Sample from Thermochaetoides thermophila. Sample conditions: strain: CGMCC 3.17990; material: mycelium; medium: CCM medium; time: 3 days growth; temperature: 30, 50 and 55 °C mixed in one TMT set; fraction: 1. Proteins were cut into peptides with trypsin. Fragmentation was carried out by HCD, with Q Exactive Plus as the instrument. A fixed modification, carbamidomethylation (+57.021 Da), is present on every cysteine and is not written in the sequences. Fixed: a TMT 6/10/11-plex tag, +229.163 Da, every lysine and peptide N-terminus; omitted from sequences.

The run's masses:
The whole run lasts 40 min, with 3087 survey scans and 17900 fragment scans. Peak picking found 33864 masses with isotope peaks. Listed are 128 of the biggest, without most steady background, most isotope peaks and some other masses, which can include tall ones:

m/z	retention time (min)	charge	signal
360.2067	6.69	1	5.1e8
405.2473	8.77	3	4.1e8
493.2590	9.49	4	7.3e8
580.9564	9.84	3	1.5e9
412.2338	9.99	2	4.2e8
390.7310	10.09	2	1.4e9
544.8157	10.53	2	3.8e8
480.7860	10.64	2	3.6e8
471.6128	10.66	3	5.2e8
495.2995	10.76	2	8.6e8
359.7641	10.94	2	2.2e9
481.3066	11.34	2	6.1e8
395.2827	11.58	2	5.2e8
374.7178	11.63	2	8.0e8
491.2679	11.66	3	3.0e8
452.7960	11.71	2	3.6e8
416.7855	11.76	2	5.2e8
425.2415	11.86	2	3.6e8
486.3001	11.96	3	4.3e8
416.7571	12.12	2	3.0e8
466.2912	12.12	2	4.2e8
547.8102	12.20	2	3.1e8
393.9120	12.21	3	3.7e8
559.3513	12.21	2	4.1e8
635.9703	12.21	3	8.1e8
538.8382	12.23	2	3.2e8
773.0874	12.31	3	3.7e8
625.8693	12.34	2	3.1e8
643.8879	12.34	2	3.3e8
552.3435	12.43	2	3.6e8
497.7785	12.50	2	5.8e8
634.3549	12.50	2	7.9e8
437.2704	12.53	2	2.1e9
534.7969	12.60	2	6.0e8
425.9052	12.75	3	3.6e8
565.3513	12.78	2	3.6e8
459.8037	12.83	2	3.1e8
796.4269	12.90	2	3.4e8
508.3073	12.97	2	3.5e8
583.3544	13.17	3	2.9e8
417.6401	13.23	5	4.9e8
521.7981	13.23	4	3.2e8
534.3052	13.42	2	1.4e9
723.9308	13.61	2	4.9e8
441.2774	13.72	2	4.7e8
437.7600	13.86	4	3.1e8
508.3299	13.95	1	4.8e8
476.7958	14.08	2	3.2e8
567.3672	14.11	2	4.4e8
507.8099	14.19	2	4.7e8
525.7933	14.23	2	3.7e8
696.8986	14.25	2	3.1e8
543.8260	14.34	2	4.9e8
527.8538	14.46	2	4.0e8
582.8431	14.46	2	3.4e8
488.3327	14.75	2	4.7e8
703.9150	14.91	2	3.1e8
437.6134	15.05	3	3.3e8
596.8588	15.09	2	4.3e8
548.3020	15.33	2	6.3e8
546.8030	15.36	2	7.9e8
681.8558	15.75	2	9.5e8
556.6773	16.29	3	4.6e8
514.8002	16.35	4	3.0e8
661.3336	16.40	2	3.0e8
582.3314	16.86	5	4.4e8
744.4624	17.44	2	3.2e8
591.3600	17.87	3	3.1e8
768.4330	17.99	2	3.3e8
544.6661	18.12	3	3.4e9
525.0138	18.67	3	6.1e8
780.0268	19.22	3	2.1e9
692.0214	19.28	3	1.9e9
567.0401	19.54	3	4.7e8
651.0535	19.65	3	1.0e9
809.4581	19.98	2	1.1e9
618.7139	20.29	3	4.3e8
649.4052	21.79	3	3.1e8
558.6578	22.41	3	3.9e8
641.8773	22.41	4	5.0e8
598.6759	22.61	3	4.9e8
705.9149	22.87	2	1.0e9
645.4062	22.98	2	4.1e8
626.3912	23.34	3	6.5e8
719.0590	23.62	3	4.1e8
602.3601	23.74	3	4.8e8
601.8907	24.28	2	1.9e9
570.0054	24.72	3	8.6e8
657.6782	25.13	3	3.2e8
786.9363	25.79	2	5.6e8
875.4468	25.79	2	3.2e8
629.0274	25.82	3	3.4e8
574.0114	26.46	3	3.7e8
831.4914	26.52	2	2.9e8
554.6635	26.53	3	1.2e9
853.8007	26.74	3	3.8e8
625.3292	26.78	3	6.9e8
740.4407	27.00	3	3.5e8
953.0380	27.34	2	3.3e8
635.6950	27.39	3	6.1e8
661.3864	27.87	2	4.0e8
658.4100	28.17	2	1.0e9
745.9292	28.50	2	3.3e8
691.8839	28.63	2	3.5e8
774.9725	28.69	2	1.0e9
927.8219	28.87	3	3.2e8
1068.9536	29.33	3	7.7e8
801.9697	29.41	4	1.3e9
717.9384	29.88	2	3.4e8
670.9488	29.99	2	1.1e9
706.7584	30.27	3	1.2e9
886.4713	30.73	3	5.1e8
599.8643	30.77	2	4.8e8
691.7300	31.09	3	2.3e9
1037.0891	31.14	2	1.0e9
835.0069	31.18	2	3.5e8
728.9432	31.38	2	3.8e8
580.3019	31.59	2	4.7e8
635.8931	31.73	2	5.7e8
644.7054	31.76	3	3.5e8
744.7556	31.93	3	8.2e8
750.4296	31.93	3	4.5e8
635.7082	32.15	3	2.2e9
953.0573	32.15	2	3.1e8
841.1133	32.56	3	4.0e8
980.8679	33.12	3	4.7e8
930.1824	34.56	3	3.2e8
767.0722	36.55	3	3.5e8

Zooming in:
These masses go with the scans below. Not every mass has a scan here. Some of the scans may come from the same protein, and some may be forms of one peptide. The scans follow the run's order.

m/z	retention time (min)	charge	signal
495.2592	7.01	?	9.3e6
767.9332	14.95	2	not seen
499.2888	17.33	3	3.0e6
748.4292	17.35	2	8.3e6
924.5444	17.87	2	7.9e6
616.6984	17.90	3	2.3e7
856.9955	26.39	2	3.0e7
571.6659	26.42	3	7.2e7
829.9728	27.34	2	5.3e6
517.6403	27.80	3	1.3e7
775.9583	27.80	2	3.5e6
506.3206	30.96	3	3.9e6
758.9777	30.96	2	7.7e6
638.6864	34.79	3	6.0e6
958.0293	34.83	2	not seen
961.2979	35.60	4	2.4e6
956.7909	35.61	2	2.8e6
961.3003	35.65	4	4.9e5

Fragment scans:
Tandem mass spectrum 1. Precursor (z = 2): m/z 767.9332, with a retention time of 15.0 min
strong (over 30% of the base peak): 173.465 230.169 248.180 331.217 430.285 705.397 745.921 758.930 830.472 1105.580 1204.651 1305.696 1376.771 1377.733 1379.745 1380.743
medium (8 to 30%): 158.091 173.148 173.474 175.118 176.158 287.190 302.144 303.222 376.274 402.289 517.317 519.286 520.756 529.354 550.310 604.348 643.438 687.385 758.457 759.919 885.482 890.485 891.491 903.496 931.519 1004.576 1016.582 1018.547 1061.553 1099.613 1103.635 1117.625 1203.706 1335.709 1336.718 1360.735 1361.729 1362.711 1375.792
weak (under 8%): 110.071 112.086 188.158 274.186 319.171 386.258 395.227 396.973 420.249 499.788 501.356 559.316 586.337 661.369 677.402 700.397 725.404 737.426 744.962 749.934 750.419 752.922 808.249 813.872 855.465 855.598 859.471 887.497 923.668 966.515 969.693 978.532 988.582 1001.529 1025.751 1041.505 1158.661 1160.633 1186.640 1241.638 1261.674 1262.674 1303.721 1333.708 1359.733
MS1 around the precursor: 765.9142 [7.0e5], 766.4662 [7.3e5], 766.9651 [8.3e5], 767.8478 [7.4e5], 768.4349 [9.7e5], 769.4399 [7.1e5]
What each peak is: 175.12 (y1 +R) | 319.17 (y3 +SG) | 519.29 (y5 +TV) | 830.47 (y8 +PTI) | 931.52 (y9 +T) | 1018.55 (y10 +S) | 1105.58 (y11 +S) | 1204.65 (y12 +V) | 331.22 (b1 +T) | 430.29 (b2 +V) | 517.32 (b3 +S) | 604.35 (b4 +S) | 705.40 (b5 +T) | 903.50 (b7 +PT) | 1016.58 (b8 +I) | 1117.63 (b9 +T) | 1303.72 (b11 +VS) | 1360.74 (b12 +G) | 158.09 (y1-17) | 302.14 (y3-17) | 1001.53 (y10-17) | 1186.64 (y12-18) | 586.34 (b4-18) | 687.39 (b5-18) | 885.48 (b7-18) | 1099.61 (b9-18) | 303.22 (a1) | 402.29 (a2) | 677.40 (a5) | 988.58 (a8) | 758.93 (prec-18^2) | 112.09 (imm. R-17) | 230.17 (tag ion) | 1361.73 (b12+i)
Top candidate: TVSSTPTITVSGR
Match confidence: high
From: 1-phosphatidylinositol-4-phosphate 5-kinase (CTHT_0016710, G0S2C1, Chaetomium thermophilum)

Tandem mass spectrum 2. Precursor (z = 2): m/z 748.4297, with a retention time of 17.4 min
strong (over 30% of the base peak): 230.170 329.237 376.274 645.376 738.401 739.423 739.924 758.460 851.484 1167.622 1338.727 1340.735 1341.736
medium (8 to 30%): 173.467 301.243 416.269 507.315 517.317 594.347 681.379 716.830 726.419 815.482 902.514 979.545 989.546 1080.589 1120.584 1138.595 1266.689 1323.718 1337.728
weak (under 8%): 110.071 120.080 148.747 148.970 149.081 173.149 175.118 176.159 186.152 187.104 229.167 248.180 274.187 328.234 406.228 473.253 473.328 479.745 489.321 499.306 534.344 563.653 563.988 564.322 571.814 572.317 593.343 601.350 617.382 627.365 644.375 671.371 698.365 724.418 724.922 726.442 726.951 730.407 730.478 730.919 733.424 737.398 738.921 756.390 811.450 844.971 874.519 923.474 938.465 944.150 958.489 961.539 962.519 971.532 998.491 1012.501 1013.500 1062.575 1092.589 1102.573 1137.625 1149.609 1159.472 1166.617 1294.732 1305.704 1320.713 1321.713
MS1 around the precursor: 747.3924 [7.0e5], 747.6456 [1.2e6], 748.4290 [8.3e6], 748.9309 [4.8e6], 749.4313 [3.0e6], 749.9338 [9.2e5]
What each peak is: 376.27 (y1 +K) | 507.32 (y2 +M) | 594.35 (y3 +S) | 681.38 (y4 +S) | 738.40 (y5 +G) | 851.48 (y6 +L) | 979.55 (y7 +Q) | 1080.59 (y8 +T) | 1167.62 (y9 +S) | 329.24 (b1 +V) | 416.27 (b2 +S) | 517.32 (b3 +T) | 645.38 (b4 +Q) | 758.46 (b5 +L) | 815.48 (b6 +G) | 902.51 (b7 +S) | 989.55 (b8 +S) | 1120.58 (b9 +M) | 961.54 (y7-18) | 962.52 (y7-17) | 1062.58 (y8-18) | 1149.61 (y9-18) | 499.31 (b3-18) | 627.37 (b4-18) | 971.53 (b8-18) | 1102.57 (b9-18) | 301.24 (a1) | 489.32 (a3) | 617.38 (a4) | 874.52 (a7) | 1092.59 (a9) | 739.42 (prec-18^2) | 230.17 (tag ion) | 739.92 (prec-18^2+i)
Top candidate: VSTQLGSSMK
Match confidence: high
From: Pyrimidine-specific carbamoyl phosphate synthase-aspartate carbamoyl transferase (CTHT_0032600, G0S583, Chaetomium thermophilum)

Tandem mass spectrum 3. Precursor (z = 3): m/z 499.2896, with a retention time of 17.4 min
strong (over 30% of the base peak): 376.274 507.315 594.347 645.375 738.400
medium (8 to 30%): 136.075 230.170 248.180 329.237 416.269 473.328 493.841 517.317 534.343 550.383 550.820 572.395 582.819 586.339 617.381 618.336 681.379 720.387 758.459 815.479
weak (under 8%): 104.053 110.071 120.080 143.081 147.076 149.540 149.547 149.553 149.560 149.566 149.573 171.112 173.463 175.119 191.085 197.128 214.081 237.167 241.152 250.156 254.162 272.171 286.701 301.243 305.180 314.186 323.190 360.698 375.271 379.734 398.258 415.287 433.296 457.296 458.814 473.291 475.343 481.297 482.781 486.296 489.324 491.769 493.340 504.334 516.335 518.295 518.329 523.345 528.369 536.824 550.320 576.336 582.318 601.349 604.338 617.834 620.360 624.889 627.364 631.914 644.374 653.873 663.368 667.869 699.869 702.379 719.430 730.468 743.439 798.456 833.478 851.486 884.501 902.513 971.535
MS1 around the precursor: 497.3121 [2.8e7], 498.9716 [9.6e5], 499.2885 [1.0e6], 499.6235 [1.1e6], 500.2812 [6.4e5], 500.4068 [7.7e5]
Same neutral mass as scan 2, at another charge and at about the same time. The peaks in common include scan 2's b6, b7, y1, y2, y3, y4, y5 and y6.
What each peak is: 376.27 (y1 +K) | 507.32 (y2 +M) | 254.16 (y2^2) | 594.35 (y3 +S) | 681.38 (y4 +S) | 738.40 (y5 +G) | 851.49 (y6 +L) | 329.24 (b1 +V) | 416.27 (b2 +S) | 517.32 (b3 +T) | 645.38 (b4 +Q) | 758.46 (b5 +L) | 815.48 (b6 +G) | 902.51 (b7 +S) | 576.34 (y3-18) | 663.37 (y4-18) | 720.39 (y5-18) | 360.70 (y5-18^2) | 833.48 (y6-18) | 398.26 (b2-18) | 627.36 (b4-18) | 798.46 (b6-17) | 884.50 (b7-18) | 971.54 (b8-18) | 301.24 (a1) | 489.32 (a3) | 617.38 (a4) | 730.47 (a5) | 171.11 (LG internal) | 104.05 (imm. M) | 230.17 (tag ion)
Top candidate: VSTQLGSSMK
Match confidence: high
From: Pyrimidine-specific carbamoyl phosphate synthase-aspartate carbamoyl transferase (CTHT_0032600, G0S583, Chaetomium thermophilum)

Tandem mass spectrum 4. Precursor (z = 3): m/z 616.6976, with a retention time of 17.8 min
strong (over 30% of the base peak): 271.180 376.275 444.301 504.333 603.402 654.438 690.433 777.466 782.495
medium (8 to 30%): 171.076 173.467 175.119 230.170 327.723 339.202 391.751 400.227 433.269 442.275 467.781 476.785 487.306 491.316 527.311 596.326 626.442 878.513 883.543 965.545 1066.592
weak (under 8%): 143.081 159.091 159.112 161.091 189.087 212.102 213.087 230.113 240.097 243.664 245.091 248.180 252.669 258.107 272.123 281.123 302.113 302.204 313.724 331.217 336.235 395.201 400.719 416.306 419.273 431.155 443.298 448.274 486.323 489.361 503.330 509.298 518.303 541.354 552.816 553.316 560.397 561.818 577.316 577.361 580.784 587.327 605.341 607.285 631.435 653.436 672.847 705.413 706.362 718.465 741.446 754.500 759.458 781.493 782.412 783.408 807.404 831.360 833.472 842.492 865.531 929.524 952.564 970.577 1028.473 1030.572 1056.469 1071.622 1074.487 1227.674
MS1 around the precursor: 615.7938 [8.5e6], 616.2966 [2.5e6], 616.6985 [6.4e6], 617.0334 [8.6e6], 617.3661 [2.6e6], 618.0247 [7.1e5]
What each peak is: 376.28 (y1 +K) | 504.33 (y2 +Q) | 252.67 (y2^2) | 603.40 (y3 +V) | 302.20 (y3^2) | 690.43 (y4 +S) | 777.47 (y5 +S) | 878.51 (y6 +T) | 965.55 (y7 +S) | 1066.59 (y8 +T) | 331.22 (b1 +T) | 444.30 (b2 +I) | 541.35 (b3 +P) | 654.44 (b4 +I) | 782.50 (b5 +Q) | 883.54 (b6 +T) | 970.58 (b7 +S) | 1071.62 (b8 +T) | 486.32 (y2-18) | 487.31 (y2-17) | 759.46 (y5-18) | 865.53 (b6-18) | 952.56 (b7-18) | 1227.67 (b10-18) | 416.31 (a2) | 626.44 (a4) | 754.50 (a5) | 161.09 (TS-28 internal) | 171.08 (TS-18 internal) | 189.09 (TS internal) | 212.10 (QT-18 internal) | 230.11 (QT internal) | 339.20 (PIQ internal) | 230.17 (tag ion)
Top candidate: TIPIQTSTSSVQK
Match confidence: high
From: Pyrimidine-specific carbamoyl phosphate synthase-aspartate carbamoyl transferase (CTHT_0032600, G0S583, Chaetomium thermophilum)
Probably co-isolated: LAYQQGNQSAALK/3 at m/z 617.35, with 489.36 (y2) | 560.40 (y3) | 631.44 (y4) | 705.41 (b4) | 718.47 (y5) | 833.47 (b5)

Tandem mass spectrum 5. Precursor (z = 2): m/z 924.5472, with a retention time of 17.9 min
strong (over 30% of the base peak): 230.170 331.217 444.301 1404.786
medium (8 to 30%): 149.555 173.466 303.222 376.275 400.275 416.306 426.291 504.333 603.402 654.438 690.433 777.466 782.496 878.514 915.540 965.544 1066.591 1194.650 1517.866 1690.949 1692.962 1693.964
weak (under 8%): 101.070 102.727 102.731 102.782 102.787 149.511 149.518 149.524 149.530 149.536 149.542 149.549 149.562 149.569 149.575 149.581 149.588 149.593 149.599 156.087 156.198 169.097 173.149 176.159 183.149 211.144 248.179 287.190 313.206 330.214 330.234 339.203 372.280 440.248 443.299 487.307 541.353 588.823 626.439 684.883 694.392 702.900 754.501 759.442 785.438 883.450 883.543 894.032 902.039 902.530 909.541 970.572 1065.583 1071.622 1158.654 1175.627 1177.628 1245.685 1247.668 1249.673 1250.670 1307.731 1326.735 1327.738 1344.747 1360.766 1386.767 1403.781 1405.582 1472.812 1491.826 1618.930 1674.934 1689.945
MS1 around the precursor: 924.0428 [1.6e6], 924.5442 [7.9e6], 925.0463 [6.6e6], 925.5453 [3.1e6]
The same neutral mass as scan 4, at another charge and at about the same time. Shared peaks include scan 4's y1, y2, y3, y4, y5, y6, y7 and y8.
What each peak is: 376.28 (y1 +K) | 504.33 (y2 +Q) | 603.40 (y3 +V) | 690.43 (y4 +S) | 777.47 (y5 +S) | 878.51 (y6 +T) | 965.54 (y7 +S) | 1066.59 (y8 +T) | 1194.65 (y9 +Q) | 1307.73 (y10 +I) | 1404.79 (y11 +P) | 702.90 (y11^2) | 1517.87 (y12 +I) | 759.44 (y12^2) | 331.22 (b1 +T) | 444.30 (b2 +I) | 541.35 (b3 +P) | 654.44 (b4 +I) | 782.50 (b5 +Q) | 883.54 (b6 +T) | 970.57 (b7 +S) | 1071.62 (b8 +T) | 1158.65 (b9 +S) | 1245.69 (b10 +S) | 1344.75 (b11 +V) | 1472.81 (b12 +Q) | 487.31 (y2-17) | 1177.63 (y9-17) | 588.82 (y9-18^2) | 1386.77 (y11-18) | 426.29 (b2-18) | 1326.74 (b11-18) | 1327.74 (b11-17) | 303.22 (a1) | 416.31 (a2) | 626.44 (a4) | 754.50 (a5) | 915.54 (prec-18^2) | 183.15 (IP-28 internal) | 211.14 (IP internal) | 339.20 (PIQ internal) | 440.25 (PIQT internal) | 101.07 (imm. Q) | 230.17 (tag ion)
Top candidate: TIPIQTSTSSVQK
Match confidence: high
From: Pyrimidine-specific carbamoyl phosphate synthase-aspartate carbamoyl transferase (CTHT_0032600, G0S583, Chaetomium thermophilum)

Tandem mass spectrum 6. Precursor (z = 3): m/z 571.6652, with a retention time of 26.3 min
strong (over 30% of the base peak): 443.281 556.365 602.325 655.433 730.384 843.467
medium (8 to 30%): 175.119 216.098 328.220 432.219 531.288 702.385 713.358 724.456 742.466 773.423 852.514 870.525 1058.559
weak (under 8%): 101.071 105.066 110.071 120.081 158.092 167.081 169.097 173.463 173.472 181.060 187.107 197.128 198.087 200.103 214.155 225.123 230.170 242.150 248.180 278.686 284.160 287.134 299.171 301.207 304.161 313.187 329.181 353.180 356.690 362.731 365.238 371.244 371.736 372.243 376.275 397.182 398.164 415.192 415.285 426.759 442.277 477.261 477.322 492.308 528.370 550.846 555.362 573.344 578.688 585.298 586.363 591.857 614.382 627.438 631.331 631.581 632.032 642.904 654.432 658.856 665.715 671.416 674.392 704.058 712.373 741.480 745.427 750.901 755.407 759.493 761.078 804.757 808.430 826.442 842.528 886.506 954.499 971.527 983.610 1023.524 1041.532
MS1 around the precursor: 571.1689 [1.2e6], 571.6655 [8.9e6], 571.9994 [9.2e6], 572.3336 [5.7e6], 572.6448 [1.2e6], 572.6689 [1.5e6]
What each peak is: 175.12 (y1 +R) | 304.16 (y2 +E) | 432.22 (y3 +Q) | 531.29 (y4 +V) | 602.33 (y5 +A) | 730.38 (y6 +Q) | 843.47 (y7 +L) | 971.53 (y8 +Q) | 1058.56 (y9 +S) | 301.21 (b1 +A) | 372.24 (b2 +A) | 443.28 (b3 +A) | 556.37 (b4 +L) | 655.43 (b5 +V) | 742.47 (b6 +S) | 870.53 (b7 +Q) | 983.61 (b8 +L) | 158.09 (y1-17) | 287.13 (y2-17) | 415.19 (y3-17) | 585.30 (y5-17) | 712.37 (y6-18) | 713.36 (y6-17) | 356.69 (y6-18^2) | 826.44 (y7-17) | 954.50 (y8-17) | 477.26 (y8-18^2) | 1041.53 (y9-17) | 724.46 (b6-18) | 852.51 (b7-18) | 415.29 (a3) | 528.37 (a4) | 627.44 (a5) | 842.53 (a7) | 169.10 (VS-18 internal) | 187.11 (VS internal) | 198.09 (SQ-18 internal) | 200.10 (QA internal) | 214.16 (QL-28 internal) | 216.10 (SQ internal) | 242.15 (QL internal) | 299.17 (QAV internal) | 313.19 (LQA internal) | 329.18 (SQL internal) | 101.07 (imm. Q) | 230.17 (tag ion)
Top candidate: AAALVSQLQAVQER
Match confidence: high
From: Pyridoxal phosphate homeostasis protein (CTHT_0007390, G0RYP2, Chaetomium thermophilum)

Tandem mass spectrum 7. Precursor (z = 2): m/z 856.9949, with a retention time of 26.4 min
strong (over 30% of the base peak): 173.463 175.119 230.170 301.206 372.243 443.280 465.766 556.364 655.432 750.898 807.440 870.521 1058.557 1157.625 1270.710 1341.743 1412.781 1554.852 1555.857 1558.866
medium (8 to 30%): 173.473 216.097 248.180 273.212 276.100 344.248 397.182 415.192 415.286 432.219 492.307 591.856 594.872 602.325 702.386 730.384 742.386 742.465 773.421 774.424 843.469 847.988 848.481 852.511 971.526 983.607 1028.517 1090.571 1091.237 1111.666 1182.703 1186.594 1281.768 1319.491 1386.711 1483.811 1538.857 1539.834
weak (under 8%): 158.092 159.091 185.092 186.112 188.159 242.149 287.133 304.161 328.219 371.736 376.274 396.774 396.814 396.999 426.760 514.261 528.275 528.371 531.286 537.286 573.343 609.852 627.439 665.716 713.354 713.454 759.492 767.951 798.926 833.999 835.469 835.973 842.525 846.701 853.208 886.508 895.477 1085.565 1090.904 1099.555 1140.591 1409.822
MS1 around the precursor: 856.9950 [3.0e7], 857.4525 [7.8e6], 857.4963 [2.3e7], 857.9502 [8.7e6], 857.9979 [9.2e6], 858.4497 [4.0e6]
The same neutral mass as scan 6, in a different charge state and at about the same time. Recurring here: that scan's y2, y3, y4, y5, y6, y7, y8 and y9.
What each peak is: 175.12 (y1 +R) | 304.16 (y2 +E) | 432.22 (y3 +Q) | 531.29 (y4 +V) | 602.33 (y5 +A) | 730.38 (y6 +Q) | 843.47 (y7 +L) | 971.53 (y8 +Q) | 1058.56 (y9 +S) | 1157.63 (y10 +V) | 1270.71 (y11 +L) | 1341.74 (y12 +A) | 1412.78 (y13 +A) | 301.21 (b1 +A) | 372.24 (b2 +A) | 443.28 (b3 +A) | 556.36 (b4 +L) | 655.43 (b5 +V) | 742.47 (b6 +S) | 870.52 (b7 +Q) | 983.61 (b8 +L) | 1111.67 (b9 +Q) | 1182.70 (b10 +A) | 1281.77 (b11 +V) | 1409.82 (b12 +Q) | 1538.86 (b13 +E) | 158.09 (y1-17) | 287.13 (y2-17) | 415.19 (y3-17) | 514.26 (y4-17) | 713.35 (y6-17) | 1140.59 (y10-17) | 852.51 (b7-18) | 273.21 (a1) | 344.25 (a2) | 415.29 (a3) | 528.37 (a4) | 627.44 (a5) | 842.53 (a7) | 847.99 (prec-18^2) | 848.48 (prec-17^2) | 216.10 (SQ internal) | 242.15 (QL internal) | 230.17 (tag ion)
Top candidate: AAALVSQLQAVQER
Match confidence: high
From: Pyridoxal phosphate homeostasis protein (CTHT_0007390, G0RYP2, Chaetomium thermophilum)

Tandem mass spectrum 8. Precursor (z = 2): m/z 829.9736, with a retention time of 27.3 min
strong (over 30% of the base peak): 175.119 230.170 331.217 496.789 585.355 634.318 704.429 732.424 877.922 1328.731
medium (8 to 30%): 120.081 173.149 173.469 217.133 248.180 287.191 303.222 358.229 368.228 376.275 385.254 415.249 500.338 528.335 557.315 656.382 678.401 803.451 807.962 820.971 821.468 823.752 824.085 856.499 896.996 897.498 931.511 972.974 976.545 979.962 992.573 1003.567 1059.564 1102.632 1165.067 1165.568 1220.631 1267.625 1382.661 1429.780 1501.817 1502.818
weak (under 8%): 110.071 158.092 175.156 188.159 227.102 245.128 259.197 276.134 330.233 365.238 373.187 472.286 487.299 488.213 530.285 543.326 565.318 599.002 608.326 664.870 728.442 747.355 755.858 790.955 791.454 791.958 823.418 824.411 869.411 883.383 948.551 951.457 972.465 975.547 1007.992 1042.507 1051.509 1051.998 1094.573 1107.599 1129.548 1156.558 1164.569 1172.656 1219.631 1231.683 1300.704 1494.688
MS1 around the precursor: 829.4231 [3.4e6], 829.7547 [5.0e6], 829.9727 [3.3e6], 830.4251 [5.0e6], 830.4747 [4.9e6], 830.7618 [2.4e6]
What each peak is: 175.12 (y1 +R) | 487.30 (y4 +QLA) | 728.44 (y6 +QL) | 856.50 (y7 +Q) | 1003.57 (y8 +F) | 1102.63 (y9 +V) | 1231.68 (y10 +E) | 1328.73 (y11 +P) | 664.87 (y11^2) | 331.22 (b1 +T) | 557.32 (b3 +PE) | 656.38 (b4 +V) | 803.45 (b5 +F) | 931.51 (b6 +Q) | 1059.56 (b7 +Q) | 1172.66 (b8 +L) | 1300.70 (b9 +Q) | 158.09 (y1-17) | 303.22 (a1) | 820.97 (prec-18^2) | 821.47 (prec-17^2) | 120.08 (imm. F) | 230.17 (tag ion)
Top candidate: TPEVFQQLQLAR
Match confidence: high
From: Putative oxysterol-binding protein (CTHT_0014900, G0S1U9, Chaetomium thermophilum)

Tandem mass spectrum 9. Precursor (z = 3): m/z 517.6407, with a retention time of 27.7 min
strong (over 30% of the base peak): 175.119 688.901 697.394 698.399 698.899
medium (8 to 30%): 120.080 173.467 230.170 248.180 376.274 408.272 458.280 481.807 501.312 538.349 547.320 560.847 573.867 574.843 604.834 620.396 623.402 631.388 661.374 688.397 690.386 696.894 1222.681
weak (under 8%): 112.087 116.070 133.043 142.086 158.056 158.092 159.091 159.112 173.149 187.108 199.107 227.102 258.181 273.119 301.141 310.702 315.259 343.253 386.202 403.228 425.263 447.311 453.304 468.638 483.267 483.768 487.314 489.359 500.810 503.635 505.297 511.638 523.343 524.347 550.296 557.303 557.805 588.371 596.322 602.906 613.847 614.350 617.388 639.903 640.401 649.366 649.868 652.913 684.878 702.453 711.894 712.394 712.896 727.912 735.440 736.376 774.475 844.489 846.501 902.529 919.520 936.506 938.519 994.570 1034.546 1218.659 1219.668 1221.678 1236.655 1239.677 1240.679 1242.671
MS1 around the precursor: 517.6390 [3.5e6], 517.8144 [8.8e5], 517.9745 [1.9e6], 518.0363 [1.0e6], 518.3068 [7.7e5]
What each peak is: 175.12 (y1 +R) | 403.23 (y3 +LD) | 550.30 (y4 +F) | 736.38 (y5 +W) | 547.32 (y6^2 +K) | 604.83 (y7^2 +D) | 343.25 (b1 +I) | 458.28 (b2 +D) | 408.27 (b3^2 +K) | 501.31 (b4^2 +W) | 574.84 (b5^2 +F) | 631.39 (b6^2 +L) | 688.90 (b7^2 +D) | 158.09 (y1-17) | 273.12 (y2-17) | 386.20 (y3-17) | 596.32 (y7-17^2) | 315.26 (a1) | 511.64 (prec-18^3) | 112.09 (imm. R-17) | 120.08 (imm. F) | 159.09 (imm. W) | 230.17 (tag ion)
Top candidate: IDKWFLDR
Match confidence: high
From: Pyrimidine-specific carbamoyl phosphate synthase-aspartate carbamoyl transferase (CTHT_0032600, G0S583, Chaetomium thermophilum)

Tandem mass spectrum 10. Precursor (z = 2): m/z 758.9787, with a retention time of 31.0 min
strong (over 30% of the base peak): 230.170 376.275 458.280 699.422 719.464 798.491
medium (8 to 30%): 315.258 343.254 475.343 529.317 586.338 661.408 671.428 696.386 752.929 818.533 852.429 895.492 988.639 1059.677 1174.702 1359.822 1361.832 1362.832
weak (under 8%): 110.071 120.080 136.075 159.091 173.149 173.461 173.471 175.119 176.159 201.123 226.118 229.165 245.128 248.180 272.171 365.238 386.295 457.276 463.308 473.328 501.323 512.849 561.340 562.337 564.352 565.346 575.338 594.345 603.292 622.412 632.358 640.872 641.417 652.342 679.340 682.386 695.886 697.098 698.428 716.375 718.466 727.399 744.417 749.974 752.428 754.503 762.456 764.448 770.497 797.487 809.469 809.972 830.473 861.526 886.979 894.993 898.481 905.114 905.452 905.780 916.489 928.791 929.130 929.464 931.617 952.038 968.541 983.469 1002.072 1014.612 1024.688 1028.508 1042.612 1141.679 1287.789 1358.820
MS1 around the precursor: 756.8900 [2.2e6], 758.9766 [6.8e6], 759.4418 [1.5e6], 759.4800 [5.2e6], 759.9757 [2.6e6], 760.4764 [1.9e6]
What each peak is: 376.28 (y1 +K) | 475.34 (y2 +V) | 622.41 (y3 +F) | 719.46 (y4 +P) | 818.53 (y5 +V) | 931.62 (y6 +I) | 988.64 (y7 +G) | 1059.68 (y8 +A) | 1174.70 (y9 +D) | 343.25 (b1 +L) | 458.28 (b2 +D) | 529.32 (b3 +A) | 586.34 (b4 +G) | 699.42 (b5 +I) | 798.49 (b6 +V) | 1042.61 (b8 +PF) | 1141.68 (b9 +V) | 315.26 (a1) | 501.32 (a3) | 671.43 (a5) | 770.50 (a6) | 1014.61 (a8) | 749.97 (prec-18^2) | 245.13 (PF internal) | 120.08 (imm. F) | 230.17 (tag ion)
Top candidate: LDAGIVPFVK
Match confidence: high
From: Pyrimidine-specific carbamoyl phosphate synthase-aspartate carbamoyl transferase (CTHT_0032600, G0S583, Chaetomium thermophilum)

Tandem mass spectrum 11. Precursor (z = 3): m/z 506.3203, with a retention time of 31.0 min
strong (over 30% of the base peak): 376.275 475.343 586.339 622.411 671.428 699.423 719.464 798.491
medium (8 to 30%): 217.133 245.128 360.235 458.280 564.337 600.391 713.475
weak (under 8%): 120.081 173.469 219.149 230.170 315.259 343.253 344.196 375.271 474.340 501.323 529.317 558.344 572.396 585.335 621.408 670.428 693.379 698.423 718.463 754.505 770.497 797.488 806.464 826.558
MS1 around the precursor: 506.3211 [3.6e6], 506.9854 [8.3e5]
Same neutral mass as scan 10, at another charge and at about the same time. The peaks in common include that scan's b3, b4, b5, b6, y1, y2, y3 and y4.
What each peak is: 376.28 (y1 +K) | 475.34 (y2 +V) | 622.41 (y3 +F) | 719.46 (y4 +P) | 360.24 (y4^2) | 343.25 (b1 +L) | 458.28 (b2 +D) | 529.32 (b3 +A) | 586.34 (b4 +G) | 699.42 (b5 +I) | 798.49 (b6 +V) | 315.26 (a1) | 501.32 (a3) | 558.34 (a4) | 671.43 (a5) | 770.50 (a6) | 217.13 (PF-28 internal) | 245.13 (PF internal) | 344.20 (VPF internal) | 120.08 (imm. F) | 230.17 (tag ion)
Top candidate: LDAGIVPFVK
Match confidence: high
From: Pyrimidine-specific carbamoyl phosphate synthase-aspartate carbamoyl transferase (CTHT_0032600, G0S583, Chaetomium thermophilum)

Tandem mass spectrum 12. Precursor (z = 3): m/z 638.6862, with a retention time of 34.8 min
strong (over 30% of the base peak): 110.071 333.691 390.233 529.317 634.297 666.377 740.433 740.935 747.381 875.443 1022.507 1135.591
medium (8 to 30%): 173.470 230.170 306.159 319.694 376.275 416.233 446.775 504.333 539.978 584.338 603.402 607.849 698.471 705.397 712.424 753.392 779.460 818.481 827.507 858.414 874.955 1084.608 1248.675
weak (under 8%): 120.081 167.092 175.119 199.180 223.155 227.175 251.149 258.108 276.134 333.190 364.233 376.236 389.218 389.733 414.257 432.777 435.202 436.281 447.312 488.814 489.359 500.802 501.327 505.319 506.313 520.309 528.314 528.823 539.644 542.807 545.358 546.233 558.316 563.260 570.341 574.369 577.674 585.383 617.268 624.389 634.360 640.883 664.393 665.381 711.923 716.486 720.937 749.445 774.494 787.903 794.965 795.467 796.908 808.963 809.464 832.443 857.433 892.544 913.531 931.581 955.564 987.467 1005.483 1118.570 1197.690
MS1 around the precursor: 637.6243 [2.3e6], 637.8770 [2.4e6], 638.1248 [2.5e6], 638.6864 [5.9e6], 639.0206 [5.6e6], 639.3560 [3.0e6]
What each peak is: 175.12 (y1 +R) | 306.16 (y2 +M) | 435.20 (y3 +E) | 563.26 (y4 +Q) | 634.30 (y5 +A) | 747.38 (y6 +I) | 875.44 (y7 +Q) | 1022.51 (y8 +F) | 1135.59 (y9 +L) | 1248.68 (y10 +L) | 416.23 (b2 +AD) | 529.32 (b3 +L) | 666.38 (b4 +H) | 333.69 (b4^2) | 779.46 (b5 +L) | 390.23 (b5^2) | 892.54 (b6 +L) | 446.78 (b6^2) | 520.31 (b7^2 +F) | 584.34 (b8^2 +Q) | 640.88 (b9^2 +I) | 740.43 (b11^2 +AQ) | 546.23 (y4-17) | 617.27 (y5-17) | 857.43 (y7-18) | 858.41 (y7-17) | 1005.48 (y8-17) | 1118.57 (y9-17) | 501.33 (a3) | 199.18 (LL-28 internal) | 223.16 (LH-28 internal) | 227.18 (LL internal) | 251.15 (LH internal) | 258.11 (QE internal) | 276.13 (FQ internal) | 364.23 (LHL internal) | 389.22 (LFQ internal) | 110.07 (imm. H) | 120.08 (imm. F) | 230.17 (tag ion) | 740.94 (b11^2+i)
Top candidate: ADLHLLFQIAQEMR
Match confidence: high
From: Pyrimidine-specific carbamoyl phosphate synthase-aspartate carbamoyl transferase (CTHT_0032600, G0S583, Chaetomium thermophilum)

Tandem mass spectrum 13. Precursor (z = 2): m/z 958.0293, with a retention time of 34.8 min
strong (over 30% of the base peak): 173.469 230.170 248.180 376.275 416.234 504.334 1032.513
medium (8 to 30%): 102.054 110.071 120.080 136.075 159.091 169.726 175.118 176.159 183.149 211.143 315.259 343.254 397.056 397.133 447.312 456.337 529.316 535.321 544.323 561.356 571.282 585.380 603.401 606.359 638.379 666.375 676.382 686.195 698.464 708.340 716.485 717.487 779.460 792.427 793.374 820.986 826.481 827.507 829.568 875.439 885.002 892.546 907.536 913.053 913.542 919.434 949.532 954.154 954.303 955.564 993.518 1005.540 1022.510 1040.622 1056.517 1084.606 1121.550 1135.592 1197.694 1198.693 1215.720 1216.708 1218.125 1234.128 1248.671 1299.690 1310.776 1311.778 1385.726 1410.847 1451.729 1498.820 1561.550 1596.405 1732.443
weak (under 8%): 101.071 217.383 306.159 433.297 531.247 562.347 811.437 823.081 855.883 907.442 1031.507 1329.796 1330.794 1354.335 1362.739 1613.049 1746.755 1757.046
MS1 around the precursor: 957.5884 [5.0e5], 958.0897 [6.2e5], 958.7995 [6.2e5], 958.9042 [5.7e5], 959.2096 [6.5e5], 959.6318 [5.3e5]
What each peak is: 175.12 (y1 +R) | 306.16 (y2 +M) | 875.44 (y7) | 1022.51 (y8 +F) | 1135.59 (y9 +L) | 1248.67 (y10 +L) | 1385.73 (y11 +H) | 1498.82 (y12 +L) | 416.23 (b2 +AD) | 529.32 (b3 +L) | 666.38 (b4 +H) | 779.46 (b5 +L) | 892.55 (b6 +L) | 638.38 (a4) | 101.07 (imm. Q) | 102.05 (imm. E) | 110.07 (imm. H) | 120.08 (imm. F) | 230.17 (tag ion)
Top candidate: ADLHLLFQIAQEMR selected as M+1
Match confidence: high
From: Pyrimidine-specific carbamoyl phosphate synthase-aspartate carbamoyl transferase (CTHT_0032600, G0S583, Chaetomium thermophilum)

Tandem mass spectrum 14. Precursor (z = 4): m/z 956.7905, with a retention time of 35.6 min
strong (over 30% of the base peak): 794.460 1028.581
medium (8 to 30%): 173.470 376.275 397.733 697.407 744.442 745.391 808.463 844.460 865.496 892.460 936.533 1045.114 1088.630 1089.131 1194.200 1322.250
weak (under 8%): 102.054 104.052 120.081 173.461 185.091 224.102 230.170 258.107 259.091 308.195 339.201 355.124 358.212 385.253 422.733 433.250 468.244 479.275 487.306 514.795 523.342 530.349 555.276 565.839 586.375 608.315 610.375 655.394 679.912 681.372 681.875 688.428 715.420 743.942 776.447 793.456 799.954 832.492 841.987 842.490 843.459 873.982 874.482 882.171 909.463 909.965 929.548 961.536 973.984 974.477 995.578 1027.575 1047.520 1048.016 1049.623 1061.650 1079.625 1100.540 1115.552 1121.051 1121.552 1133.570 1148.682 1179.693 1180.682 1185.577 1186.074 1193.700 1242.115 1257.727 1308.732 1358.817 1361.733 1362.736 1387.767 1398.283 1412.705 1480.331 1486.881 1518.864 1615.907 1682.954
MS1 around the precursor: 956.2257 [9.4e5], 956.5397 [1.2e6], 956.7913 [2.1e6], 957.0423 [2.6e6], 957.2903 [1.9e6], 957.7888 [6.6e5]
What each peak is: 376.28 (y1 +K) | 523.34 (y2 +F) | 610.38 (y3 +S) | 697.41 (y4 +S) | 794.46 (y5 +P) | 397.73 (y5^2) | 865.50 (y6 +A) | 433.25 (y6^2) | 936.53 (y7 +A) | 1049.62 (y8 +L) | 1398.28 (y24^2) | 487.31 (b3 +GSI) | 586.38 (b4 +V) | 715.42 (b5 +E) | 844.46 (b6 +E) | 1028.58 (b8 +LA) | 1682.95 (b14) | 841.99 (b14^2) | 995.58 (b17^2 +PPL) | 1045.11 (b18^2 +V) | 1088.63 (b19^2 +S) | 1193.70 (b21^2 +PL) | 1257.73 (b22^2 +Q) | 1322.25 (b23^2 +E) | 1387.77 (b24^2 +M) | 776.45 (y5-18) | 1079.63 (b19-18^2) | 185.09 (SP internal) | 258.11 (QE internal) | 259.09 (EE internal) | 308.20 (PPL internal) | 339.20 (PLQ internal) | 468.24 (PLQE internal) | 655.39 (PPLPLH internal) | 102.05 (imm. E) | 104.05 (imm. M) | 120.08 (imm. F) | 230.17 (tag ion) | 842.49 (b14^2+i) | 1089.13 (b19^2+i) | 1194.20 (b21^2+i)
Top candidate: GSIVEELAPPLPLHPPLVSPLQEMLAAPSSFK selected as M+1
Match confidence: high
From: Pyrimidine-specific carbamoyl phosphate synthase-aspartate carbamoyl transferase (CTHT_0032600, G0S583, Chaetomium thermophilum)

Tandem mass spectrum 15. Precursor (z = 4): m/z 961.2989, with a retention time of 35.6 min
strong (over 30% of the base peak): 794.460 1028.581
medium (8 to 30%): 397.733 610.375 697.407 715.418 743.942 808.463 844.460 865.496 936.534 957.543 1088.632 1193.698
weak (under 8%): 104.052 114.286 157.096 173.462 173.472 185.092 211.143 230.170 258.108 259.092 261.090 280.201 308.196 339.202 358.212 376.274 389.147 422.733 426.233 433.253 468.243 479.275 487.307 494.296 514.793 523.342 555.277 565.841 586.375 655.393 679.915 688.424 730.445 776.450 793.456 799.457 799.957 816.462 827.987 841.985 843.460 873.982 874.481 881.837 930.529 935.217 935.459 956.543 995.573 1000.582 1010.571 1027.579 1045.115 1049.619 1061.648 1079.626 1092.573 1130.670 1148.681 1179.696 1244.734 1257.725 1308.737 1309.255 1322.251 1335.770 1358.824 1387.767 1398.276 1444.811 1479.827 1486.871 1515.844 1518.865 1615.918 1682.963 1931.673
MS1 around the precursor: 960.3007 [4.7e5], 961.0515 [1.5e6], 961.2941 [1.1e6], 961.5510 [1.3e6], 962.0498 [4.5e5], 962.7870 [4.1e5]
What each peak is: 376.27 (y1 +K) | 523.34 (y2 +F) | 610.38 (y3 +S) | 697.41 (y4 +S) | 794.46 (y5 +P) | 397.73 (y5^2) | 865.50 (y6 +A) | 433.25 (y6^2) | 936.53 (y7 +A) | 1049.62 (y8 +L) | 487.31 (b3 +GSI) | 586.38 (b4 +V) | 715.42 (b5 +E) | 844.46 (b6 +E) | 957.54 (b7 +L) | 1028.58 (b8 +A) | 1335.77 (b11 +PPL) | 1682.96 (b14 +PLH) | 841.99 (b14^2) | 995.57 (b17^2 +PPL) | 1045.12 (b18^2 +V) | 1088.63 (b19^2 +S) | 1193.70 (b21^2 +PL) | 1257.73 (b22^2 +Q) | 1322.25 (b23^2 +E) | 776.45 (y5-18) | 1010.57 (b8-18) | 1079.63 (b19-18^2) | 816.46 (a6) | 1000.58 (a8) | 157.10 (SP-28 internal) | 185.09 (SP internal) | 211.14 (PL internal) | 258.11 (QE internal) | 259.09 (EE internal) | 308.20 (PPL internal) | 339.20 (PLQ internal) | 426.23 (SPLQ internal) | 468.24 (PLQE internal) | 494.30 (PPLVS internal) | 655.39 (PPLPLH internal) | 104.05 (imm. M) | 230.17 (tag ion)
Top candidate: GSIVEELAPPLPLHPPLVSPLQEM(ox)LAAPSSFK selected as M+3
Match confidence: fairly high
From: Pyrimidine-specific carbamoyl phosphate synthase-aspartate carbamoyl transferase (CTHT_0032600, G0S583, Chaetomium thermophilum)

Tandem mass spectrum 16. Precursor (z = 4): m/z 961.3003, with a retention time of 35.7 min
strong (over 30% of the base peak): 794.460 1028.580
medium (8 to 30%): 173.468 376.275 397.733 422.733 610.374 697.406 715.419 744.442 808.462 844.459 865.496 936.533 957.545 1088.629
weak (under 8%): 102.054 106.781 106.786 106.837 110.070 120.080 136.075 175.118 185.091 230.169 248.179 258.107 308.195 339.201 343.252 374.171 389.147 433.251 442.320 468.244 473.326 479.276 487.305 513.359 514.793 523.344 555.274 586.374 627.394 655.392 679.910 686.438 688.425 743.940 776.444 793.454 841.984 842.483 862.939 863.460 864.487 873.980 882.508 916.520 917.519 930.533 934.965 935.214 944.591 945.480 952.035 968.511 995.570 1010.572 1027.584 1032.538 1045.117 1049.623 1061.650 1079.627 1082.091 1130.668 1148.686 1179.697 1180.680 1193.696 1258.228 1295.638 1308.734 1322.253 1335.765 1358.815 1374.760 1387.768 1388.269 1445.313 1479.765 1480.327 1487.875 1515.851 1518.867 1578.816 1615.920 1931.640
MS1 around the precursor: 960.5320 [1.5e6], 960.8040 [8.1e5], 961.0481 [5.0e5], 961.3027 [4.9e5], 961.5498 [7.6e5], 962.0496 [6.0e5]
What each peak is: 376.28 (y1 +K) | 523.34 (y2 +F) | 610.37 (y3 +S) | 697.41 (y4 +S) | 794.46 (y5 +P) | 397.73 (y5^2) | 865.50 (y6 +A) | 433.25 (y6^2) | 936.53 (y7 +A) | 1049.62 (y8 +L) | 487.31 (b3 +GSI) | 586.37 (b4 +V) | 715.42 (b5 +E) | 844.46 (b6 +E) | 957.55 (b7 +L) | 1028.58 (b8 +A) | 1335.77 (b11 +PPL) | 841.98 (b14^2 +PLH) | 1045.12 (b18^2) | 1088.63 (b19^2 +S) | 1193.70 (b21^2 +PL) | 1322.25 (b23^2 +QE) | 776.44 (y5-18) | 1010.57 (b8-18) | 1079.63 (b19-18^2) | 185.09 (SP internal) | 258.11 (QE internal) | 308.20 (PPL internal) | 339.20 (PLQ internal) | 468.24 (PLQE internal) | 655.39 (PPLPLH internal) | 102.05 (imm. E) | 110.07 (imm. H) | 120.08 (imm. F) | 230.17 (tag ion) | 842.48 (b14^2+i)
Top candidate: GSIVEELAPPLPLHPPLVSPLQEM(ox)LAAPSSFK selected as M+3
Match confidence: fairly high
From: Pyrimidine-specific carbamoyl phosphate synthase-aspartate carbamoyl transferase (CTHT_0032600, G0S583, Chaetomium thermophilum)

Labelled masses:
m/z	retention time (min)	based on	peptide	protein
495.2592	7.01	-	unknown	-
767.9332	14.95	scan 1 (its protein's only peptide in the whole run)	TVSSTPTITVSGR	1-phosphatidylinositol-4-phosphate 5-kinase (G0S2C1) (rests on one peptide)
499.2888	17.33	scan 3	VSTQLGSSMK	Pyrimidine-specific carbamoyl phosphate synthase-aspartate carbamoyl transferase (G0S583)
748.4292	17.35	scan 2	VSTQLGSSMK	Pyrimidine-specific carbamoyl phosphate synthase-aspartate carbamoyl transferase (G0S583)
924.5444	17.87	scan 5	TIPIQTSTSSVQK	Pyrimidine-specific carbamoyl phosphate synthase-aspartate carbamoyl transferase (G0S583)
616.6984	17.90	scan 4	TIPIQTSTSSVQK	Pyrimidine-specific carbamoyl phosphate synthase-aspartate carbamoyl transferase (G0S583)
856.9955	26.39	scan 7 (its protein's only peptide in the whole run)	AAALVSQLQAVQER	Pyridoxal phosphate homeostasis protein (G0RYP2) (rests on one peptide)
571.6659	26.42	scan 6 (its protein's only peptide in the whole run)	AAALVSQLQAVQER	Pyridoxal phosphate homeostasis protein (G0RYP2) (rests on one peptide)
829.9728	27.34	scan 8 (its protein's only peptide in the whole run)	TPEVFQQLQLAR	Putative oxysterol-binding protein (G0S1U9) (rests on one peptide)
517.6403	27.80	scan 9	IDKWFLDR	Pyrimidine-specific carbamoyl phosphate synthase-aspartate carbamoyl transferase (G0S583)
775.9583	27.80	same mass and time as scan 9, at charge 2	IDKWFLDR	Pyrimidine-specific carbamoyl phosphate synthase-aspartate carbamoyl transferase (G0S583)
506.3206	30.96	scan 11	LDAGIVPFVK	Pyrimidine-specific carbamoyl phosphate synthase-aspartate carbamoyl transferase (G0S583)
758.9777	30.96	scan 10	LDAGIVPFVK	Pyrimidine-specific carbamoyl phosphate synthase-aspartate carbamoyl transferase (G0S583)
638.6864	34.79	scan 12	ADLHLLFQIAQEMR	Pyrimidine-specific carbamoyl phosphate synthase-aspartate carbamoyl transferase (G0S583)
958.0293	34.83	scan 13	ADLHLLFQIAQEMR selected as M+1	Pyrimidine-specific carbamoyl phosphate synthase-aspartate carbamoyl transferase (G0S583)
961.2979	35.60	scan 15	GSIVEELAPPLPLHPPLVSPLQEM(ox)LAAPSSFK selected as M+3	Pyrimidine-specific carbamoyl phosphate synthase-aspartate carbamoyl transferase (G0S583)
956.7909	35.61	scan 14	GSIVEELAPPLPLHPPLVSPLQEMLAAPSSFK selected as M+1	Pyrimidine-specific carbamoyl phosphate synthase-aspartate carbamoyl transferase (G0S583)
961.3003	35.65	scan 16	GSIVEELAPPLPLHPPLVSPLQEM(ox)LAAPSSFK selected as M+3	Pyrimidine-specific carbamoyl phosphate synthase-aspartate carbamoyl transferase (G0S583)

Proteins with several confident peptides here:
- Scans 2, 3, 4, 5, 9, 10, 11, 12, 13, 14, 15 and 16: 6 peptides of Pyrimidine-specific carbamoyl phosphate synthase-aspartate carbamoyl transferase (CTHT_0032600, G0S583, Chaetomium thermophilum). These scans cover residues 812-821, 894-901, 956-965, 1920-1951, 1964-1977 and 2020-2032 of its 2253 residues.